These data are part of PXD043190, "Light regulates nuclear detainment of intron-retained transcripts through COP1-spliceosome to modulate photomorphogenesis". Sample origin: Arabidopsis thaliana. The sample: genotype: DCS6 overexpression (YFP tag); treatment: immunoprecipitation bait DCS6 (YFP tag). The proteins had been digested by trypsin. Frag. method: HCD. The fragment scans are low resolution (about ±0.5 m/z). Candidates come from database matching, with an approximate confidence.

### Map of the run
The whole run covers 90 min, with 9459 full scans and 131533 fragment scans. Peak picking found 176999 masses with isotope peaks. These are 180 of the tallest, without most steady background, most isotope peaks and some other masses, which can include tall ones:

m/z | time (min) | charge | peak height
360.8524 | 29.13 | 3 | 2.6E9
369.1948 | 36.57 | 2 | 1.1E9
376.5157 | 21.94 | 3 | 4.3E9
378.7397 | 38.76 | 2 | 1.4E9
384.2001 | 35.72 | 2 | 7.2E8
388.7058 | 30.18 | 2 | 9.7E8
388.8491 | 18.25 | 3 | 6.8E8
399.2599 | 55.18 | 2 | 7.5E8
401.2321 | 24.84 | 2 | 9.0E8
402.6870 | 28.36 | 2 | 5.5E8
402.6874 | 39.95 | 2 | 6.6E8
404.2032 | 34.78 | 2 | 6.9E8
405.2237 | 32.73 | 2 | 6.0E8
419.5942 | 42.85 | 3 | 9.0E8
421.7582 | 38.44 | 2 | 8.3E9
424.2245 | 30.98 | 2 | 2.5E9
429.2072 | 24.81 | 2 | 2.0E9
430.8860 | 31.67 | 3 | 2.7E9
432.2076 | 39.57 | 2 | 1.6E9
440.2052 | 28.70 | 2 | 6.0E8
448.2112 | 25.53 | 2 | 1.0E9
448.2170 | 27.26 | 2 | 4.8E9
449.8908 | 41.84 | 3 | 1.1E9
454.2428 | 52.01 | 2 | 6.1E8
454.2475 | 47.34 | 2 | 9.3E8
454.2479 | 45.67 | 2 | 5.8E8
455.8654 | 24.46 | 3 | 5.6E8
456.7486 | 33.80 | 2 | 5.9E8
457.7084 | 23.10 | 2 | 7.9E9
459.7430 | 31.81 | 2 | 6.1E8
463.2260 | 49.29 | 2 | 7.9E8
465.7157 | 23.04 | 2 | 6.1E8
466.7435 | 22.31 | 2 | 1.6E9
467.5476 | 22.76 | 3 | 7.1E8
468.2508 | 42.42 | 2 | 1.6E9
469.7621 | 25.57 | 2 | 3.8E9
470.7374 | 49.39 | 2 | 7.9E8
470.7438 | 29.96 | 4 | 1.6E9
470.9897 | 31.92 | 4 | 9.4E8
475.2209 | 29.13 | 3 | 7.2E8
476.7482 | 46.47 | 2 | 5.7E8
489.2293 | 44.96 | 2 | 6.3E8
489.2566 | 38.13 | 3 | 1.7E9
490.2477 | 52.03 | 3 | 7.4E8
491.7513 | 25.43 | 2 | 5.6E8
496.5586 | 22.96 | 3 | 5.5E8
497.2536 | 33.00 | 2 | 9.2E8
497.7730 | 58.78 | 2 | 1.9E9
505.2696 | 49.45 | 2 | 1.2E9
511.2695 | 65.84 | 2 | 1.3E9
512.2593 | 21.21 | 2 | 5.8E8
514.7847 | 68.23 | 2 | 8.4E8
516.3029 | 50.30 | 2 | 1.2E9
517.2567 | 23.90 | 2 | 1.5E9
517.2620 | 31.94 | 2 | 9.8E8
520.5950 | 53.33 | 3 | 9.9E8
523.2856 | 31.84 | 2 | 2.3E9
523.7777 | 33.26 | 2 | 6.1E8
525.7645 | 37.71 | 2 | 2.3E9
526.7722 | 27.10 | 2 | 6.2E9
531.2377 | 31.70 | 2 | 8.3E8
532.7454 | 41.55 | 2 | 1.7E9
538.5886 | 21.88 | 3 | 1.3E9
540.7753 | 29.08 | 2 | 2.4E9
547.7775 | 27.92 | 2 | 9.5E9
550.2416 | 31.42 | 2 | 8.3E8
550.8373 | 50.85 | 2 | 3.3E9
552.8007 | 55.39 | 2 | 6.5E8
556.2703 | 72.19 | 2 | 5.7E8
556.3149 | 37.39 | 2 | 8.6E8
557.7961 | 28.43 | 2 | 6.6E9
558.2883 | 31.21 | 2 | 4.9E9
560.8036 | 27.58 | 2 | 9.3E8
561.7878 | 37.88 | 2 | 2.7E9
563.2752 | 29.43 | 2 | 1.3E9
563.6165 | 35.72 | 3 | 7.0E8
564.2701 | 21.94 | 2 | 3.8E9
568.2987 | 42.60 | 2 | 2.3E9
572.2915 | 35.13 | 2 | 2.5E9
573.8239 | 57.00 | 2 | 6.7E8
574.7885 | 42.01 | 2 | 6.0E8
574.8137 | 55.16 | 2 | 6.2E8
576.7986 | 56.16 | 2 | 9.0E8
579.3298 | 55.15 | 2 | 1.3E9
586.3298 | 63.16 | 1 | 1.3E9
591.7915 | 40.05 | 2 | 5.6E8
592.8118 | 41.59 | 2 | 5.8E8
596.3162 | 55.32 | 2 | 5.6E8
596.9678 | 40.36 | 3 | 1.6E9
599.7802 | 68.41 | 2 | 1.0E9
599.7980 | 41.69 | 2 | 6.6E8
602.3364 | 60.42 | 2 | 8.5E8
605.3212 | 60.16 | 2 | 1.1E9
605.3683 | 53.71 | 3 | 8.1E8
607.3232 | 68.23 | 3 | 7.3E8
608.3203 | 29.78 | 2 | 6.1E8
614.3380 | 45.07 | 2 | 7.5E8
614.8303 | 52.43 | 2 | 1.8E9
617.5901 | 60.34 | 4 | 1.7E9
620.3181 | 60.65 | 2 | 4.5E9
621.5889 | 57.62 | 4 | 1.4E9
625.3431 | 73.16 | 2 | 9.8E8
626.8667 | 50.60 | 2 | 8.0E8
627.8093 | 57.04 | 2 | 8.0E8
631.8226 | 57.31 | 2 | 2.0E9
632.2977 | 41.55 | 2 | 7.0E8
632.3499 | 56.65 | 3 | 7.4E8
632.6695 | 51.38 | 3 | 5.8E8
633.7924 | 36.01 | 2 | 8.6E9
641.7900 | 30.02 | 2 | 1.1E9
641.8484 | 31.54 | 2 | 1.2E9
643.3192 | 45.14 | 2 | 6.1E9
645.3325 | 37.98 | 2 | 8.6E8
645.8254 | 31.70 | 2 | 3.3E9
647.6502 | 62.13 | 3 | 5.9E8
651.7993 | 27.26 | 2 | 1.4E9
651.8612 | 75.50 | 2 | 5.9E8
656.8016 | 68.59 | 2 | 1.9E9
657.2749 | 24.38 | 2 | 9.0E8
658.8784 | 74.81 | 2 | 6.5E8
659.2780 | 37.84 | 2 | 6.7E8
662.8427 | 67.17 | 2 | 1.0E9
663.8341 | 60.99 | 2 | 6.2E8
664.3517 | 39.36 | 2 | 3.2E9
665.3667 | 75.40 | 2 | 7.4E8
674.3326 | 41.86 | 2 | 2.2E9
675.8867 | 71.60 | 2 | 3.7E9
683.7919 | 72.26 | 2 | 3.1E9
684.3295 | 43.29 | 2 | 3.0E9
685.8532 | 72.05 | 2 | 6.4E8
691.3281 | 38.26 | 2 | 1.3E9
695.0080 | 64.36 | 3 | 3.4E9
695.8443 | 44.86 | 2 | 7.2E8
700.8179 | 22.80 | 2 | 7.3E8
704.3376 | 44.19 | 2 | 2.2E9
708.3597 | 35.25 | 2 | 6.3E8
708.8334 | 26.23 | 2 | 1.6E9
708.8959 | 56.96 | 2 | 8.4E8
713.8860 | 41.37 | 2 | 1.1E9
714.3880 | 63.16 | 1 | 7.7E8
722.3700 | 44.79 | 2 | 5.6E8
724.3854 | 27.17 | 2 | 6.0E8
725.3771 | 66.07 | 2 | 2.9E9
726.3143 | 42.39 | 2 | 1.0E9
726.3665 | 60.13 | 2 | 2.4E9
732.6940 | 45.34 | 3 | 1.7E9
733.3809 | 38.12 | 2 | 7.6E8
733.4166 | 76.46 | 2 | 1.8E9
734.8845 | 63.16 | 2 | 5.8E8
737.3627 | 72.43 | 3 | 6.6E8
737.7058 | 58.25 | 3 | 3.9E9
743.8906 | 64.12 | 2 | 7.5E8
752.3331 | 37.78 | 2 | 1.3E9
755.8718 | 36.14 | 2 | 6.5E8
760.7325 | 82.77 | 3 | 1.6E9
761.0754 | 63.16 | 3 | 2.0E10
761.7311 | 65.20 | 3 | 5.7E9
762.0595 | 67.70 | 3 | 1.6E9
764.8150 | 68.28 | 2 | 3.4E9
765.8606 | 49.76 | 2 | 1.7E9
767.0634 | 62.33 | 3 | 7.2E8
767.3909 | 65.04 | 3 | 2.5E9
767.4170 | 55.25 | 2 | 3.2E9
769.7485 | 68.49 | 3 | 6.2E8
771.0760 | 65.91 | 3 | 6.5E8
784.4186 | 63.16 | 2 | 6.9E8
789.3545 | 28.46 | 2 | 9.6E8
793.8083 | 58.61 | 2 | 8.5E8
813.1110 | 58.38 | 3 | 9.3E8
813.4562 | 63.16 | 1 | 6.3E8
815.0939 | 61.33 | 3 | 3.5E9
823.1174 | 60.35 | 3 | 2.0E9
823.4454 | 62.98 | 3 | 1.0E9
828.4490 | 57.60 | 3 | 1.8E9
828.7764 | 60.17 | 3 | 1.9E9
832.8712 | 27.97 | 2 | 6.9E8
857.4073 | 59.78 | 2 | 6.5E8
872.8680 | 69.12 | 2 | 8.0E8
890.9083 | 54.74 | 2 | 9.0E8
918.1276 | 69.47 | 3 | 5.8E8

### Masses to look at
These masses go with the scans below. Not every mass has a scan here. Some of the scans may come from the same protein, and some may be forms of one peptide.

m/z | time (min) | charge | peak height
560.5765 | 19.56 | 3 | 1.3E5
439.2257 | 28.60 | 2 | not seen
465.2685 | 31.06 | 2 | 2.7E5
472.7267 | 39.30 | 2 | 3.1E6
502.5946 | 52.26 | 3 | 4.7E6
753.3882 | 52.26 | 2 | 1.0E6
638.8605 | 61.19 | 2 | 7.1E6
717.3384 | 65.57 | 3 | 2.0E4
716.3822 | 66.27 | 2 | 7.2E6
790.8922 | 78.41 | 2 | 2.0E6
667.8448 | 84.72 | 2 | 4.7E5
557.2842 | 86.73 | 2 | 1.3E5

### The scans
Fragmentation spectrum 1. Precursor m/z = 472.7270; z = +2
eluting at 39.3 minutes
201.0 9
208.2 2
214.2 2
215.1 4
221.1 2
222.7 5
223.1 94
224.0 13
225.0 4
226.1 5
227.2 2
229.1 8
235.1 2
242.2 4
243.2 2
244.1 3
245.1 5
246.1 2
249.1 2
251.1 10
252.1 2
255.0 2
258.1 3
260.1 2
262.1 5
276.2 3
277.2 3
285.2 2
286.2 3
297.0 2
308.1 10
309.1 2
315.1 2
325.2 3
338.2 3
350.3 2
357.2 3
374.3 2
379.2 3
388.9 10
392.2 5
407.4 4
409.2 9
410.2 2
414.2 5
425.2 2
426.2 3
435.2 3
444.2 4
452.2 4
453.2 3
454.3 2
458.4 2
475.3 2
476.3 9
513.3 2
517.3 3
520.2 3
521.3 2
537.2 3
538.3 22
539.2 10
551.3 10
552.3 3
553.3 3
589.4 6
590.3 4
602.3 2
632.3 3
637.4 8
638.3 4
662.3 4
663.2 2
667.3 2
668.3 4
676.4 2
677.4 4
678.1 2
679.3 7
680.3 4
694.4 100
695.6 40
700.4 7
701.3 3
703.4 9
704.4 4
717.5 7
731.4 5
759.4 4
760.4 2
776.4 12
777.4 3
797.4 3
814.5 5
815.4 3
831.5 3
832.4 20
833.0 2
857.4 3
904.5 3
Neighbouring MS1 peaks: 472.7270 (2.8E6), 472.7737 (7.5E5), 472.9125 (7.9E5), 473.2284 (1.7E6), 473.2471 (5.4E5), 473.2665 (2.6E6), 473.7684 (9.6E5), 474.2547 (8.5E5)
Proposed sequence: SYGVEFSR, 0.99
Assignments: a2 = 223.1, y2-NH3 = 245.1, b2 = 251.1, y2 = 262.1, b3 = 308.1, y3-NH3 = 392.2, y3 = 409.2, y3 iso1 = 410.2, y4-H2O = 520.2, y4 = 538.3, y4 iso1 = 539.2, y5 = 637.4, y5 iso1 = 638.3, y6-H2O = 676.4, y6-NH3 = 677.4, y6 = 694.4, y6 iso1 = 695.6, y7 = 857.4

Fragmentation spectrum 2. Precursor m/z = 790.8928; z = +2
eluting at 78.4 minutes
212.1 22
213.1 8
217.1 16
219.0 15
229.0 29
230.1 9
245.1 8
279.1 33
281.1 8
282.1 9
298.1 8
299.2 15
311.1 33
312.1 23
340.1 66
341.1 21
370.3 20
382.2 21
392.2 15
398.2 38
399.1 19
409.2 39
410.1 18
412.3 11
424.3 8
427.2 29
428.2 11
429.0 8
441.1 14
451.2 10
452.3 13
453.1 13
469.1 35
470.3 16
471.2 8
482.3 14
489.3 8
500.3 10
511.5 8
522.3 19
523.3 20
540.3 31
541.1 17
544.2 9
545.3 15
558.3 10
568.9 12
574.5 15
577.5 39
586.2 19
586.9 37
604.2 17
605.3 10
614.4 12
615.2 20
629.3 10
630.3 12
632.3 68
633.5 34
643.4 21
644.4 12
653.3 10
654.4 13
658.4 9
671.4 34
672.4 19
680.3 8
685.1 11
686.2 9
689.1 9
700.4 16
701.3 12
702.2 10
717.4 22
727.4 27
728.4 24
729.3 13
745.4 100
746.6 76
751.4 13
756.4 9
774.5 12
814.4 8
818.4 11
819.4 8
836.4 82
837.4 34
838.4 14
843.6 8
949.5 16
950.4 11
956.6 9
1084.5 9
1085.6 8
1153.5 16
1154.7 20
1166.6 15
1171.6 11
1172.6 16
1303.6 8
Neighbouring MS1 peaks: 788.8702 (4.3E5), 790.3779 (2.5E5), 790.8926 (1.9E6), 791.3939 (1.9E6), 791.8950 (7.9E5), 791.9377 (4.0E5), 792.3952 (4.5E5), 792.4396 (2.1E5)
Proposed sequence: SPNVAYLPGGQSMLF, 0.99
Assignments: y2 = 279.1, b3-H2O = 281.1, b3-NH3 = 282.1, b3 = 299.2, a4 = 370.3, b4 = 398.2, b5-H2O = 451.2, b5-NH3 = 452.3, b5 = 469.1, a6 = 604.2, b6 = 632.3, b6 iso1 = 633.5, b7-H2O = 727.4, b7 = 745.4, y8-H2O = 818.4, y8 = 836.4, y8 iso1 = 837.4, y9 = 949.5, y9 iso1 = 950.4, b10 = 956.6, b11 = 1084.5, b12-H2O = 1153.5, b12 = 1171.6

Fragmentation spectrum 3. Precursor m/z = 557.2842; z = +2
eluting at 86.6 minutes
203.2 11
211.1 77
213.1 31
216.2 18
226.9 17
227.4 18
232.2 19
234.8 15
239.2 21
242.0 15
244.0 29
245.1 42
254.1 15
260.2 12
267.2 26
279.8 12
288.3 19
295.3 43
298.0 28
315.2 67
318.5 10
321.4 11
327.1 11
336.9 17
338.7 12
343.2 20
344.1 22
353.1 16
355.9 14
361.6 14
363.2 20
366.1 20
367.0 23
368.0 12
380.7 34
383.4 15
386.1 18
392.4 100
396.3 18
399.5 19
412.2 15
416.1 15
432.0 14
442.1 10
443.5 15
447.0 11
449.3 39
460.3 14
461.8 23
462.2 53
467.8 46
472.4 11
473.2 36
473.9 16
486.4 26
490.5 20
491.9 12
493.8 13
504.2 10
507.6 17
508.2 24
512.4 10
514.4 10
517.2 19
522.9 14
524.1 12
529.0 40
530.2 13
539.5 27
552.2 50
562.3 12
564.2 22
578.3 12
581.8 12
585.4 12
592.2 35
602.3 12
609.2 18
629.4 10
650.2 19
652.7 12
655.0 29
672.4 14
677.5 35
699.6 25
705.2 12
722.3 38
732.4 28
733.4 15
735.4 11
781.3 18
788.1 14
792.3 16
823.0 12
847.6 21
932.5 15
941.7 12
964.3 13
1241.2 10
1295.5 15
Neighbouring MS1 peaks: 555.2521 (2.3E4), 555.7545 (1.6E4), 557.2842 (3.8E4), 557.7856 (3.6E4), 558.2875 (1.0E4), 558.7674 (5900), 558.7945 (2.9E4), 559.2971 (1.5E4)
Proposed sequence: NEAFFIPLY, 0.99
Assignments: a2 = 216.2, b2 = 244.0, y2 = 295.3, b3-NH3 = 298.0, b3 = 315.2, y3 = 392.4, b4 = 462.2, b5-NH3 = 592.2, b5 = 609.2, b6-NH3 = 705.2, b6 = 722.3, b8 = 932.5

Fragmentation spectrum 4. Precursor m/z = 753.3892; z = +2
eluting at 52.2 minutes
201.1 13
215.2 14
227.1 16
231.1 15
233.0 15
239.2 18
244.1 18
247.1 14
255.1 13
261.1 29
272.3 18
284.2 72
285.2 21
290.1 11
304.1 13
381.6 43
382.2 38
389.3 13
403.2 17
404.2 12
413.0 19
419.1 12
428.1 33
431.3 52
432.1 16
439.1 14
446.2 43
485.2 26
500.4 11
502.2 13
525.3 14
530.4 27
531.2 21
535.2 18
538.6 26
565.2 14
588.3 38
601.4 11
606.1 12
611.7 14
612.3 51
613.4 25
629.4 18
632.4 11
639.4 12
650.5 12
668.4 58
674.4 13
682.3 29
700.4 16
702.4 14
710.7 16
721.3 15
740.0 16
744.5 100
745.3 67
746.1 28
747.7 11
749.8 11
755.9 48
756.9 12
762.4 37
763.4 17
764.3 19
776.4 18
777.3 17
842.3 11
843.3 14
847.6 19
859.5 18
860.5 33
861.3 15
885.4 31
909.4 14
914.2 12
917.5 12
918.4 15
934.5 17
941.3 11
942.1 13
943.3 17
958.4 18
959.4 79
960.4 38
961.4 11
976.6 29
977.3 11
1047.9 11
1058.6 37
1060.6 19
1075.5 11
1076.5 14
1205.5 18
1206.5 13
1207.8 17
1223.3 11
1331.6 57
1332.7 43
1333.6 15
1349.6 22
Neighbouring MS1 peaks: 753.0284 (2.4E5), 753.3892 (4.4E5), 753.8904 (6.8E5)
Proposed sequence: GLIFVVDSNDRDR, 0.99
Assignments: b3 = 284.2, y2 = 290.1, y6++ = 381.6, a4 = 403.2, b4 = 431.3, b4 iso1 = 432.1, y3 = 446.2, b5 = 530.4, y9++ = 538.6, y10++ = 612.3, b6 = 629.4, y11++ = 668.4, precursor-H2O++ = 744.5, y6 = 762.4, y6 iso1 = 763.4, y8 = 976.6, b10 = 1060.6, y9 = 1075.5, b12 = 1331.6, b12 iso1 = 1332.7

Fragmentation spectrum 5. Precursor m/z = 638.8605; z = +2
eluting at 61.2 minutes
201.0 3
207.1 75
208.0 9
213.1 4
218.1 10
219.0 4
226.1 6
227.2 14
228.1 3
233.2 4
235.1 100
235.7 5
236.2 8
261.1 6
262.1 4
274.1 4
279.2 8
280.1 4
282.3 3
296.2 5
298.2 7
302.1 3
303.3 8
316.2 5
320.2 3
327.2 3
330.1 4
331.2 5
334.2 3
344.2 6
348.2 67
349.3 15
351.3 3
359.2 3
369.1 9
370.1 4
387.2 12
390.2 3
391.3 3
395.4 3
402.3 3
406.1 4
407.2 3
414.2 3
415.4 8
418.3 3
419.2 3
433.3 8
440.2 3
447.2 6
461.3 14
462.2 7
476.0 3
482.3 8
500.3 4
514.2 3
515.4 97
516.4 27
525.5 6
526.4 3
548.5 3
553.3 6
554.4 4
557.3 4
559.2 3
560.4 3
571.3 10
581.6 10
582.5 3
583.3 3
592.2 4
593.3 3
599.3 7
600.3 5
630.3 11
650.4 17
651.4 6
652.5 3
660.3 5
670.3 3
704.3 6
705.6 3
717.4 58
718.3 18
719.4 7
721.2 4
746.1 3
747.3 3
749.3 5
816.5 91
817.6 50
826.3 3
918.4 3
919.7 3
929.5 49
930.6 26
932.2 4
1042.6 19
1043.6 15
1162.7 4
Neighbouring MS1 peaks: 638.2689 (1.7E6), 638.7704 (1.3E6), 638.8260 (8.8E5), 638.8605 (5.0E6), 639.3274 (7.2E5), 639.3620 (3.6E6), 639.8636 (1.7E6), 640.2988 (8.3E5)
Proposed sequence: SFLIVSDPSIAK, 0.99
Assignments: a2 = 207.1, y2 = 218.1, b2 = 235.1, a3 = 320.2, b3-H2O = 330.1, y3 = 331.2, b3 = 348.2, y4 = 418.3, a4 = 433.3, b4 = 461.3, y5 = 515.4, y5 iso1 = 516.4, b5 = 560.4, y7 = 717.4, y7 iso1 = 718.3, y8 = 816.5, y8 iso1 = 817.6, y9 = 929.5, y9 iso1 = 930.6, y10 = 1042.6, y10 iso1 = 1043.6

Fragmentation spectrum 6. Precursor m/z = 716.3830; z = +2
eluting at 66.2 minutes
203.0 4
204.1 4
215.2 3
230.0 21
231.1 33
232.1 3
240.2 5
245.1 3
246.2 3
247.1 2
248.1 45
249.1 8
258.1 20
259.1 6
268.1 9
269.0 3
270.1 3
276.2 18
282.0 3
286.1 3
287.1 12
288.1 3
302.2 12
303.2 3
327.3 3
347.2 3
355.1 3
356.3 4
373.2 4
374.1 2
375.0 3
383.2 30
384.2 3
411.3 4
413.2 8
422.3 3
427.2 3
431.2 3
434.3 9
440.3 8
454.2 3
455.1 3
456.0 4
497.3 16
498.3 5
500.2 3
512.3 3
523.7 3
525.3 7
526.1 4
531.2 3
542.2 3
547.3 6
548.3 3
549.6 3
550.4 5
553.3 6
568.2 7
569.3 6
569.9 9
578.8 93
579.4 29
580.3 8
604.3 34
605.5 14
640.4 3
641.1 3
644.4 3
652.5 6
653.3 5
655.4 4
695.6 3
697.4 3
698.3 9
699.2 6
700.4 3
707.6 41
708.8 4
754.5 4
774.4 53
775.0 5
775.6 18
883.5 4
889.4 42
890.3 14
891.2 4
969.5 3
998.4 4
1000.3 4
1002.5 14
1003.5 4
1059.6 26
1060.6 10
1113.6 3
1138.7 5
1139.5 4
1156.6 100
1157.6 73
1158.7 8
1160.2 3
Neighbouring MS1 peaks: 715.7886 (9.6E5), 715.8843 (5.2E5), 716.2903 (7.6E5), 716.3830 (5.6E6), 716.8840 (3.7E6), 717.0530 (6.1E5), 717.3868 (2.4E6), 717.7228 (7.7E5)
Proposed sequence: unknown

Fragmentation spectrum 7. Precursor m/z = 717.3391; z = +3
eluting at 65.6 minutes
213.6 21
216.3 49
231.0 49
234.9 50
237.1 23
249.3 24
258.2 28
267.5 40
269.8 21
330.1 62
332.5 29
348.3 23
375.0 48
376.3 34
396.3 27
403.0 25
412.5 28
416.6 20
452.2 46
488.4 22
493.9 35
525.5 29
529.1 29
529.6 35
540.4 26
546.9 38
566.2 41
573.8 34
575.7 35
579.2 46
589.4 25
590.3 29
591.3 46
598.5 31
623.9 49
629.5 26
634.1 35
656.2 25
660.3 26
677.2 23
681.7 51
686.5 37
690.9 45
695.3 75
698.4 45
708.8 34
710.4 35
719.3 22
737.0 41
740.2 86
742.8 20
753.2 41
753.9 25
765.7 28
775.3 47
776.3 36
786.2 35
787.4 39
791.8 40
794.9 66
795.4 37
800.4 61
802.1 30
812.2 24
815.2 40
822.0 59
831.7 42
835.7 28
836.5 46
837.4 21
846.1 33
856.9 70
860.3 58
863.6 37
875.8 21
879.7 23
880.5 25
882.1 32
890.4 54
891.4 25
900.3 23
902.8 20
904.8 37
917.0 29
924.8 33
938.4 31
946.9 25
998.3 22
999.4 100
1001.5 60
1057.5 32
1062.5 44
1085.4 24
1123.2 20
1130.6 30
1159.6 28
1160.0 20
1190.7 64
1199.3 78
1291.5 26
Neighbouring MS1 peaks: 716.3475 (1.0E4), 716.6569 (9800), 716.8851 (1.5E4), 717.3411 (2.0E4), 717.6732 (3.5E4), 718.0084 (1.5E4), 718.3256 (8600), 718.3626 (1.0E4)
Proposed sequence: no reliable match

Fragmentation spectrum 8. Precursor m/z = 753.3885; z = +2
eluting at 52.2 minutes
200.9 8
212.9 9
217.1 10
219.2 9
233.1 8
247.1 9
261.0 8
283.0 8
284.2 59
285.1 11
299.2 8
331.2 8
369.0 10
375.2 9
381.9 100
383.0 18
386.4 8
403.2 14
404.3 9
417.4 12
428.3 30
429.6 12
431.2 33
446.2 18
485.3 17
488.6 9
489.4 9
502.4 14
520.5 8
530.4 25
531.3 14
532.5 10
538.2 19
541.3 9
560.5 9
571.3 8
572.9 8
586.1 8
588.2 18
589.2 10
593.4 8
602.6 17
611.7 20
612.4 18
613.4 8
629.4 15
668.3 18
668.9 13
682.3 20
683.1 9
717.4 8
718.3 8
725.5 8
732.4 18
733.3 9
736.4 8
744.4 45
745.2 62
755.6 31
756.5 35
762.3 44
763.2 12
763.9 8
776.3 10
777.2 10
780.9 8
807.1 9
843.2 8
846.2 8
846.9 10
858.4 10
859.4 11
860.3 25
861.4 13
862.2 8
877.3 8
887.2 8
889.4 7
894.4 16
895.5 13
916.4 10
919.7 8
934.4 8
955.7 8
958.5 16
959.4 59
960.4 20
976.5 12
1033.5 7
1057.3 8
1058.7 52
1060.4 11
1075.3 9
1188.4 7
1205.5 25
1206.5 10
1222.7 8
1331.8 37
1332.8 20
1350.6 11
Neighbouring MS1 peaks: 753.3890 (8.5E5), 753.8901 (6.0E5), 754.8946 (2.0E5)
Same precursor as scan 4 and at about the same time. Shared peaks include that scan's b12, y3, y6, y6++, y8, y9, y9++ and y11++.
Proposed sequence: GLIFVVDSNDRDR, 0.99
Assignments: b3 = 284.2, y6++ = 381.9, a4 = 403.2, b4 = 431.2, y3 = 446.2, b5 = 530.4, y9++ = 538.2, y10++ = 611.7, b6 = 629.4, y11++ = 668.3, y6 = 762.3, y6 iso1 = 763.2, y7-NH3 = 860.3, y7-NH3 iso1 = 861.4, y7 = 877.3, y8-NH3 = 959.4, y8-NH3 iso1 = 960.4, y8 = 976.5, b10 = 1060.4, y9 = 1075.3, y10-NH3 = 1205.5, y10-NH3 iso1 = 1206.5, y10 = 1222.7, b12 = 1331.8, b12 iso1 = 1332.8

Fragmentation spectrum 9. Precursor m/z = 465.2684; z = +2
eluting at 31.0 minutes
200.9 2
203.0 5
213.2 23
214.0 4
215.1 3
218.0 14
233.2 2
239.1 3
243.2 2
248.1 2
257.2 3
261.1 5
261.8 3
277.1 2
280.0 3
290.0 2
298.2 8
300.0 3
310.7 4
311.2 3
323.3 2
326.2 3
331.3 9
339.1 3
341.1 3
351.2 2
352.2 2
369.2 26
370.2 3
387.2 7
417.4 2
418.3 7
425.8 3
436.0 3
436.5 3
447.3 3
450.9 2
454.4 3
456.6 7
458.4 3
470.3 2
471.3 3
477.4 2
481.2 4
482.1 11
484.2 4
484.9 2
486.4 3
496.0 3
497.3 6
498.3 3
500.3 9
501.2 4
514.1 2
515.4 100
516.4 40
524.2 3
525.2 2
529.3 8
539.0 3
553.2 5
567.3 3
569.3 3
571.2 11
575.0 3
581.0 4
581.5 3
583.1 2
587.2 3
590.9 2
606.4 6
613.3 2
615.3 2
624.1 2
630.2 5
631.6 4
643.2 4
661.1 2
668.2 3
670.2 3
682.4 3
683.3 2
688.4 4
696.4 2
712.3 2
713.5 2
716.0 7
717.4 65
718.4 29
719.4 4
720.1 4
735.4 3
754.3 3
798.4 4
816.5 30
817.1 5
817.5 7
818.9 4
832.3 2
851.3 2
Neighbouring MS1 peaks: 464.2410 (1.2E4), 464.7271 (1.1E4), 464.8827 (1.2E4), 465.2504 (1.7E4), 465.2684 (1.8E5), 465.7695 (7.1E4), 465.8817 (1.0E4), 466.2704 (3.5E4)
Relative to scan 5, the neutral mass is about 347.18 Da lighter. Shared peaks include scan 5's y2, y3, y4, y5, y7 and y8. Shifted by that mass: that scan's b5 to 213.2 (b2 here).
Proposed sequence: IVSDPSIAK, 0.99
Assignments: b2 = 213.2, y2 = 218.0, y3 = 331.3, y4 = 418.3, y5 = 515.4, y5 iso1 = 516.4, y6-NH3 = 613.3, b7 = 712.3, y7 = 717.4, y7 iso1 = 718.4, y8-H2O = 798.4, y8 = 816.5

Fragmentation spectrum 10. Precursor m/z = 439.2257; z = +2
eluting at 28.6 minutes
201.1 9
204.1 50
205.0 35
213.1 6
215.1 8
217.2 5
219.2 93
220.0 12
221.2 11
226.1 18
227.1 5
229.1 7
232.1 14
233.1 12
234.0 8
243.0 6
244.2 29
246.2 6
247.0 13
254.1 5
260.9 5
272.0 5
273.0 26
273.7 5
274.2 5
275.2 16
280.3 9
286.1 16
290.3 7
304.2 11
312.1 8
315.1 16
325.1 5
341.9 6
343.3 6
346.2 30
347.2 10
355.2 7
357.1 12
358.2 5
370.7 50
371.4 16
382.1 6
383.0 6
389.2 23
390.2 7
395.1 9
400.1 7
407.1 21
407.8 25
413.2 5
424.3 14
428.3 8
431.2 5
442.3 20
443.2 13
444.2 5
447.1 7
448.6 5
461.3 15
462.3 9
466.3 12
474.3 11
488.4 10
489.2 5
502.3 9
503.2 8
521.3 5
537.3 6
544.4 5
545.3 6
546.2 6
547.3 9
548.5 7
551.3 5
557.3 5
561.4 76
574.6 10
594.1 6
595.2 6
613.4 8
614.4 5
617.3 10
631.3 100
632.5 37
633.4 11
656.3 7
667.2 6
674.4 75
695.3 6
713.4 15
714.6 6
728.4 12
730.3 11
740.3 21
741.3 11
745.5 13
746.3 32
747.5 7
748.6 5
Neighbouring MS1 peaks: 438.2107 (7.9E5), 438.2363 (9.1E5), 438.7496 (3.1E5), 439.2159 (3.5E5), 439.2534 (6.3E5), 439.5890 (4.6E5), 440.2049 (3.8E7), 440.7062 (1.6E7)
Proposed sequence: M(ox)VGLDAAGK, 0.99
Assignments: y2 = 204.1, a2 = 219.2, b2-H2O = 229.1, b2 = 247.0, y3 = 275.2, b3-H2O = 286.1, b3 = 304.2, y4 = 346.2, y5 = 461.3, y7-H2O = 613.4, y7 = 631.3, y7 iso1 = 632.5, b7 = 674.4, b8-H2O or y8-NH3 = 713.4, y8 = 730.3

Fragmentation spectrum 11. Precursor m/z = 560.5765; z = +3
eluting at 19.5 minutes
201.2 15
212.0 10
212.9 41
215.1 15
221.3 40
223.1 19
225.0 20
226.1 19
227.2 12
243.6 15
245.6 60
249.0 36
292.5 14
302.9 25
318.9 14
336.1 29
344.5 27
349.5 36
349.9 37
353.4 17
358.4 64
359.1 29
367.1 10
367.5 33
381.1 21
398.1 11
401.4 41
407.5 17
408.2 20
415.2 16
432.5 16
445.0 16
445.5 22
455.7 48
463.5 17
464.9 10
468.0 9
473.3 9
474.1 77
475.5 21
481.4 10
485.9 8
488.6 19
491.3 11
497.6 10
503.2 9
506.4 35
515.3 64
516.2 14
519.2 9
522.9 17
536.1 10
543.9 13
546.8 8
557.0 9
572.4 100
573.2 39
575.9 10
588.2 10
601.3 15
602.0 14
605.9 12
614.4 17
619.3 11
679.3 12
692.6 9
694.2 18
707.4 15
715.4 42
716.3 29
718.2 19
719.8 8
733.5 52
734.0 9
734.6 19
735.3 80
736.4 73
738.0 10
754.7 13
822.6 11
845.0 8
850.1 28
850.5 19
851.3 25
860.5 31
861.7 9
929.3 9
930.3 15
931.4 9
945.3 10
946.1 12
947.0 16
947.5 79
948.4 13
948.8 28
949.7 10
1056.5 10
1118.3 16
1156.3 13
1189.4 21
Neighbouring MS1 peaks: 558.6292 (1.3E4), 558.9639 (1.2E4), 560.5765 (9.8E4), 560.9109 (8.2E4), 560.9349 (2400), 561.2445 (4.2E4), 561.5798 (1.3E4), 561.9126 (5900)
Proposed sequence: EHSHQNPDYGNPER, 0.99
Assignments: b6++ = 367.5, y3 = 401.4, b8++ or b4-H2O = 473.3, y8++ = 474.1, b4 = 491.3, y4 = 515.3, y4 iso1 = 516.2, y5 = 572.4, y5 iso1 = 573.2, b5-H2O = 601.3, b5 = 619.3, y12++ = 707.4, b6-H2O = 715.4, b6 = 733.5, y6 = 735.3, y7 = 850.5, y8 = 947.5, y8 iso1 = 948.4

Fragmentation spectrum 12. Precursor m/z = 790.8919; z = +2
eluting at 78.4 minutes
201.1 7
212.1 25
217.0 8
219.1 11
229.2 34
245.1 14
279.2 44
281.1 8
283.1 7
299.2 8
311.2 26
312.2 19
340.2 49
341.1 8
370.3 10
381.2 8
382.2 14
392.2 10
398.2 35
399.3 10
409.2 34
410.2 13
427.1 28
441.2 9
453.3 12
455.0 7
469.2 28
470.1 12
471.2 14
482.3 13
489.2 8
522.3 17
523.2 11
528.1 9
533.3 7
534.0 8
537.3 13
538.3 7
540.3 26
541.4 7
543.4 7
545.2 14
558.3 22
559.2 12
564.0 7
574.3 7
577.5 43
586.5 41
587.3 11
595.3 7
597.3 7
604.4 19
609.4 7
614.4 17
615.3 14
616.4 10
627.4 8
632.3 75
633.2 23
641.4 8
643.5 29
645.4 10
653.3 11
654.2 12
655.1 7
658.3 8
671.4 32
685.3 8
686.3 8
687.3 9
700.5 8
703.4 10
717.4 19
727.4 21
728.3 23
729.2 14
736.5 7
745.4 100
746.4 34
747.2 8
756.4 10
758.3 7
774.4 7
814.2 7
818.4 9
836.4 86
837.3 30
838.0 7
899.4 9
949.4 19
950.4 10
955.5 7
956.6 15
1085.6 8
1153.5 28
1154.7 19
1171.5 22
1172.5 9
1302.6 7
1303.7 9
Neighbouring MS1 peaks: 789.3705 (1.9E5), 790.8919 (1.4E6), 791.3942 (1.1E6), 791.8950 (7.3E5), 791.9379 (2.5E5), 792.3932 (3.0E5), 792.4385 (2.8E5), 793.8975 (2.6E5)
Same precursor as scan 2 and at about the same time. The peaks in common include scan 2's b5, b6, b7, b10, b12, y2, y8 and y9.
Proposed sequence: SPNVAYLPGGQSMLF, 0.99
Assignments: y2 = 279.2, b3-H2O = 281.1, b3 = 299.2, b4-NH3 = 381.2, y3-H2O = 392.2, b4 = 398.2, b4 iso1 = 399.3, y3 = 410.2, a5 = 441.2, b5 = 469.2, a6 = 604.4, b6-H2O = 614.4, b6 = 632.3, b6 iso1 = 633.2, a7 = 717.4, b7-H2O = 727.4, b7-NH3 = 728.3, b7-NH3 iso1 = 729.2, b7 = 745.4, b7 iso1 = 746.4, y8-H2O = 818.4, y8 = 836.4, y8 iso1 = 837.3, b9 = 899.4, y9 = 949.4, y9 iso1 = 950.4, b10 = 956.6, b12-H2O = 1153.5, b12 = 1171.5, b12 iso1 = 1172.5, b13 = 1302.6

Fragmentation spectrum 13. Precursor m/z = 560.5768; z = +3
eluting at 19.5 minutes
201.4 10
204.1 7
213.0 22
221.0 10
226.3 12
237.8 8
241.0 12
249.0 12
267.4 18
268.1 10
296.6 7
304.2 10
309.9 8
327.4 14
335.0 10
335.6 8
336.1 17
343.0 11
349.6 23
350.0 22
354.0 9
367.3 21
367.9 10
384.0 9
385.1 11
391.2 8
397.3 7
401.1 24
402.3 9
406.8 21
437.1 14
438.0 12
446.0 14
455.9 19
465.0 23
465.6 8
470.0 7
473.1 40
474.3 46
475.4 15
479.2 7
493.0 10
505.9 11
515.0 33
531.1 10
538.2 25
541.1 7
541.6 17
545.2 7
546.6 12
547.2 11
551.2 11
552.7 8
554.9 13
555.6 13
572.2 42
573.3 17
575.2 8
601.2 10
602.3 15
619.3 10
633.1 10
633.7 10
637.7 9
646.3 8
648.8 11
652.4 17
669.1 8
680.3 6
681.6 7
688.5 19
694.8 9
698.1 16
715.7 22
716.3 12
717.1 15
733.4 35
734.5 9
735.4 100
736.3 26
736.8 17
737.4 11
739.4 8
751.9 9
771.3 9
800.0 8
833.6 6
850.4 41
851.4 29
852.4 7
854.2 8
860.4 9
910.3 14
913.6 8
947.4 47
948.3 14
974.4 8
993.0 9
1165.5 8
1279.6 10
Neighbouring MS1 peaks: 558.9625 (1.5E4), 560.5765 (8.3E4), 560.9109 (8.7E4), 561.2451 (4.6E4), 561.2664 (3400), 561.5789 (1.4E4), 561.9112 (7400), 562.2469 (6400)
The same precursor as scan 11 and at about the same time. Recurring here: scan 11's b6++, y3, y4, y5, y6, y7, y8 and y8++.
Proposed sequence: EHSHQNPDYGNPER, 0.99
Assignments: y2 = 304.2, b3-H2O = 336.1, b3 = 354.0, b6++ = 367.3, y3 = 401.1, y3 iso1 = 402.3, b8++ = 473.1, y8++ = 474.3, y4 = 515.0, y5 = 572.2, y5 iso1 = 573.3, b5-H2O = 601.2, b5-NH3 = 602.3, b5 = 619.3, b6-NH3 = 716.3, b6 = 733.4, b6 iso1 = 734.5, y6 = 735.4, y6 iso1 = 736.3, y7 = 850.4, y7 iso1 = 851.4, y8 = 947.4, y8 iso1 = 948.3, b10 = 1165.5, b11 = 1279.6

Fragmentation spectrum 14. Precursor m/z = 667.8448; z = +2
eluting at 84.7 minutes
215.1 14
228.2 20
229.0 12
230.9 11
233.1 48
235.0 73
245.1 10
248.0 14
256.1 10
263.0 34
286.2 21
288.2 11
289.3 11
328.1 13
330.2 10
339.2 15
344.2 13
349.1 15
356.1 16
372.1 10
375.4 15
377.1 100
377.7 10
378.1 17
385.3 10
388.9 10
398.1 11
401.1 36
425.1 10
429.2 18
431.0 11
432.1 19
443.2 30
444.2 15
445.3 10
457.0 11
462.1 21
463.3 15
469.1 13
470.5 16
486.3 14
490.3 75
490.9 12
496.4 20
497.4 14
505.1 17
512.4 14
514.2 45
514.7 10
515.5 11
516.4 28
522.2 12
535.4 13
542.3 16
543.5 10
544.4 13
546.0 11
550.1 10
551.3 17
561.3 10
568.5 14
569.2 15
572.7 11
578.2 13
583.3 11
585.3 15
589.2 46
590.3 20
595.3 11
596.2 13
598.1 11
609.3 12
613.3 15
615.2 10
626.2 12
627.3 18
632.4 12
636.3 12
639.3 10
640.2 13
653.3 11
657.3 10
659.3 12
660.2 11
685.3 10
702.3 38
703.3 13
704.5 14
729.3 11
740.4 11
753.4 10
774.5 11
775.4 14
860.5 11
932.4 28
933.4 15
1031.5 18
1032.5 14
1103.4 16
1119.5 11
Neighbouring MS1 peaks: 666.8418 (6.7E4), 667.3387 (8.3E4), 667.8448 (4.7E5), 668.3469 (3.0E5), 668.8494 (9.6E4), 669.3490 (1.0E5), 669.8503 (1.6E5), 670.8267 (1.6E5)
Proposed sequence: DFNIVLDDVAIT, 0.99
Assignments: y2-H2O = 215.1, y2 = 233.1, a2 = 235.0, b2-H2O = 245.1, b2 = 263.0, a3 = 349.1, b3 = 377.1, b4 = 490.3, a5 = 561.3, b5 = 589.2, b5 iso1 = 590.3, y6-H2O = 615.2, b6-NH3 = 685.3, b6 = 702.3, b6 iso1 = 703.3, b8 = 932.4, b8 iso1 = 933.4, b9 = 1031.5, b9 iso1 = 1032.5

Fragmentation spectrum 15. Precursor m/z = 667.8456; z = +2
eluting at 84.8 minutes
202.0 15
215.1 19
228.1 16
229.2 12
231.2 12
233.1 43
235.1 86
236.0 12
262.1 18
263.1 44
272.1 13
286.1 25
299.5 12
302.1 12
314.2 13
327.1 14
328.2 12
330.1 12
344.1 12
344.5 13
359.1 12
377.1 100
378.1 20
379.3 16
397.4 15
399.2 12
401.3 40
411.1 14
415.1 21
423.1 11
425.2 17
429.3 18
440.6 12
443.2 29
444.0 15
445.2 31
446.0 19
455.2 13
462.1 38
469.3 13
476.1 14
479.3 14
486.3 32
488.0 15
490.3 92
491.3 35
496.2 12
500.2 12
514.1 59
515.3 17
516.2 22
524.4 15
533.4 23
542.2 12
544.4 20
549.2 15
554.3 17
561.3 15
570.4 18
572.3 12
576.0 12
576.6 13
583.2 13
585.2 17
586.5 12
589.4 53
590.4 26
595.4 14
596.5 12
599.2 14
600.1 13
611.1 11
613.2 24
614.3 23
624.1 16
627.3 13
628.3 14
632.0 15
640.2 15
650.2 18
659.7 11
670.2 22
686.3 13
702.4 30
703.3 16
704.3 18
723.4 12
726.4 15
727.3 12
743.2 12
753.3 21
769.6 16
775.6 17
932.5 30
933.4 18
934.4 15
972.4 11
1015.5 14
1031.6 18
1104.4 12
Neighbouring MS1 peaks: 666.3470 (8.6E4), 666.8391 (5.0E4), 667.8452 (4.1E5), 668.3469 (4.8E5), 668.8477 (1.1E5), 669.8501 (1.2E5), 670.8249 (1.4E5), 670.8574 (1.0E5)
The same precursor as scan 14 and at about the same time. Shared peaks include that scan's b2, b3, b4, b5, b6, b8, b9 and y2.
Proposed sequence: DFNIVLDDVAIT, 0.98
Assignments: y2-H2O = 215.1, y2 = 233.1, a2 = 235.1, b2 = 263.1, b3-H2O = 359.1, b3 = 377.1, b3 iso1 = 378.1, b4 = 490.3, b4 iso1 = 491.3, b5-NH3 = 572.3, b5 = 589.4, b5 iso1 = 590.4, b6 = 702.4, b6 iso1 = 703.3, b8 = 932.5, b8 iso1 = 933.4, b9 = 1031.6

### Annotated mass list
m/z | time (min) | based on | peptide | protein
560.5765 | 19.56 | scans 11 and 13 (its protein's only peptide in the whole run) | EHSHQNPDYGNPER | CHR8 (rests on one peptide)
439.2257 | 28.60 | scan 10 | M(ox)VGLDAAGK | ARF1 (or a close relative)
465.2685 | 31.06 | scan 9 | IVSDPSIAK | CYP97A3
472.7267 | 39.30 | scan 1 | SYGVEFSR | PHB3
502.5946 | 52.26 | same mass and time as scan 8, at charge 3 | GLIFVVDSNDRDR | ARF1 (or a close relative)
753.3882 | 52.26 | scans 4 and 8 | GLIFVVDSNDRDR | ARF1 (or a close relative)
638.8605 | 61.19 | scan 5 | SFLIVSDPSIAK | CYP97A3
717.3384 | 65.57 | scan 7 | unlabelled | -
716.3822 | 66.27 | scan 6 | unlabelled | -
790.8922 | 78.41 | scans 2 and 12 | SPNVAYLPGGQSMLF | PHB3 (or a close relative)
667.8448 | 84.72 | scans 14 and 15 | DFNIVLDDVAIT | PHB3
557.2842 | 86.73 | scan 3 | NEAFFIPLY | CYP97A3

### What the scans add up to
- Scans 1, 2, 12, 14 and 15: 3 peptides of Prohibitin-3, mitochondrial (PHB3, O04331). These scans cover residues 165-176, 179-186 and 259-273 of its 277 residues. 1 of the peptides could also come from a close relative.
- Scans 3, 5 and 9: 3 peptides of Protein LUTEIN DEFICIENT 5, chloroplastic (CYP97A3, Q93VK5). These scans cover residues 125-133 and 151-162 of its 595 residues.
- Scans 4, 8 and 10: 2 peptides of ADP-ribosylation factor 1 (ARF1, P36397). These scans cover residues 22-30 and 87-99 of its 181 residues. Each could also come from a close relative.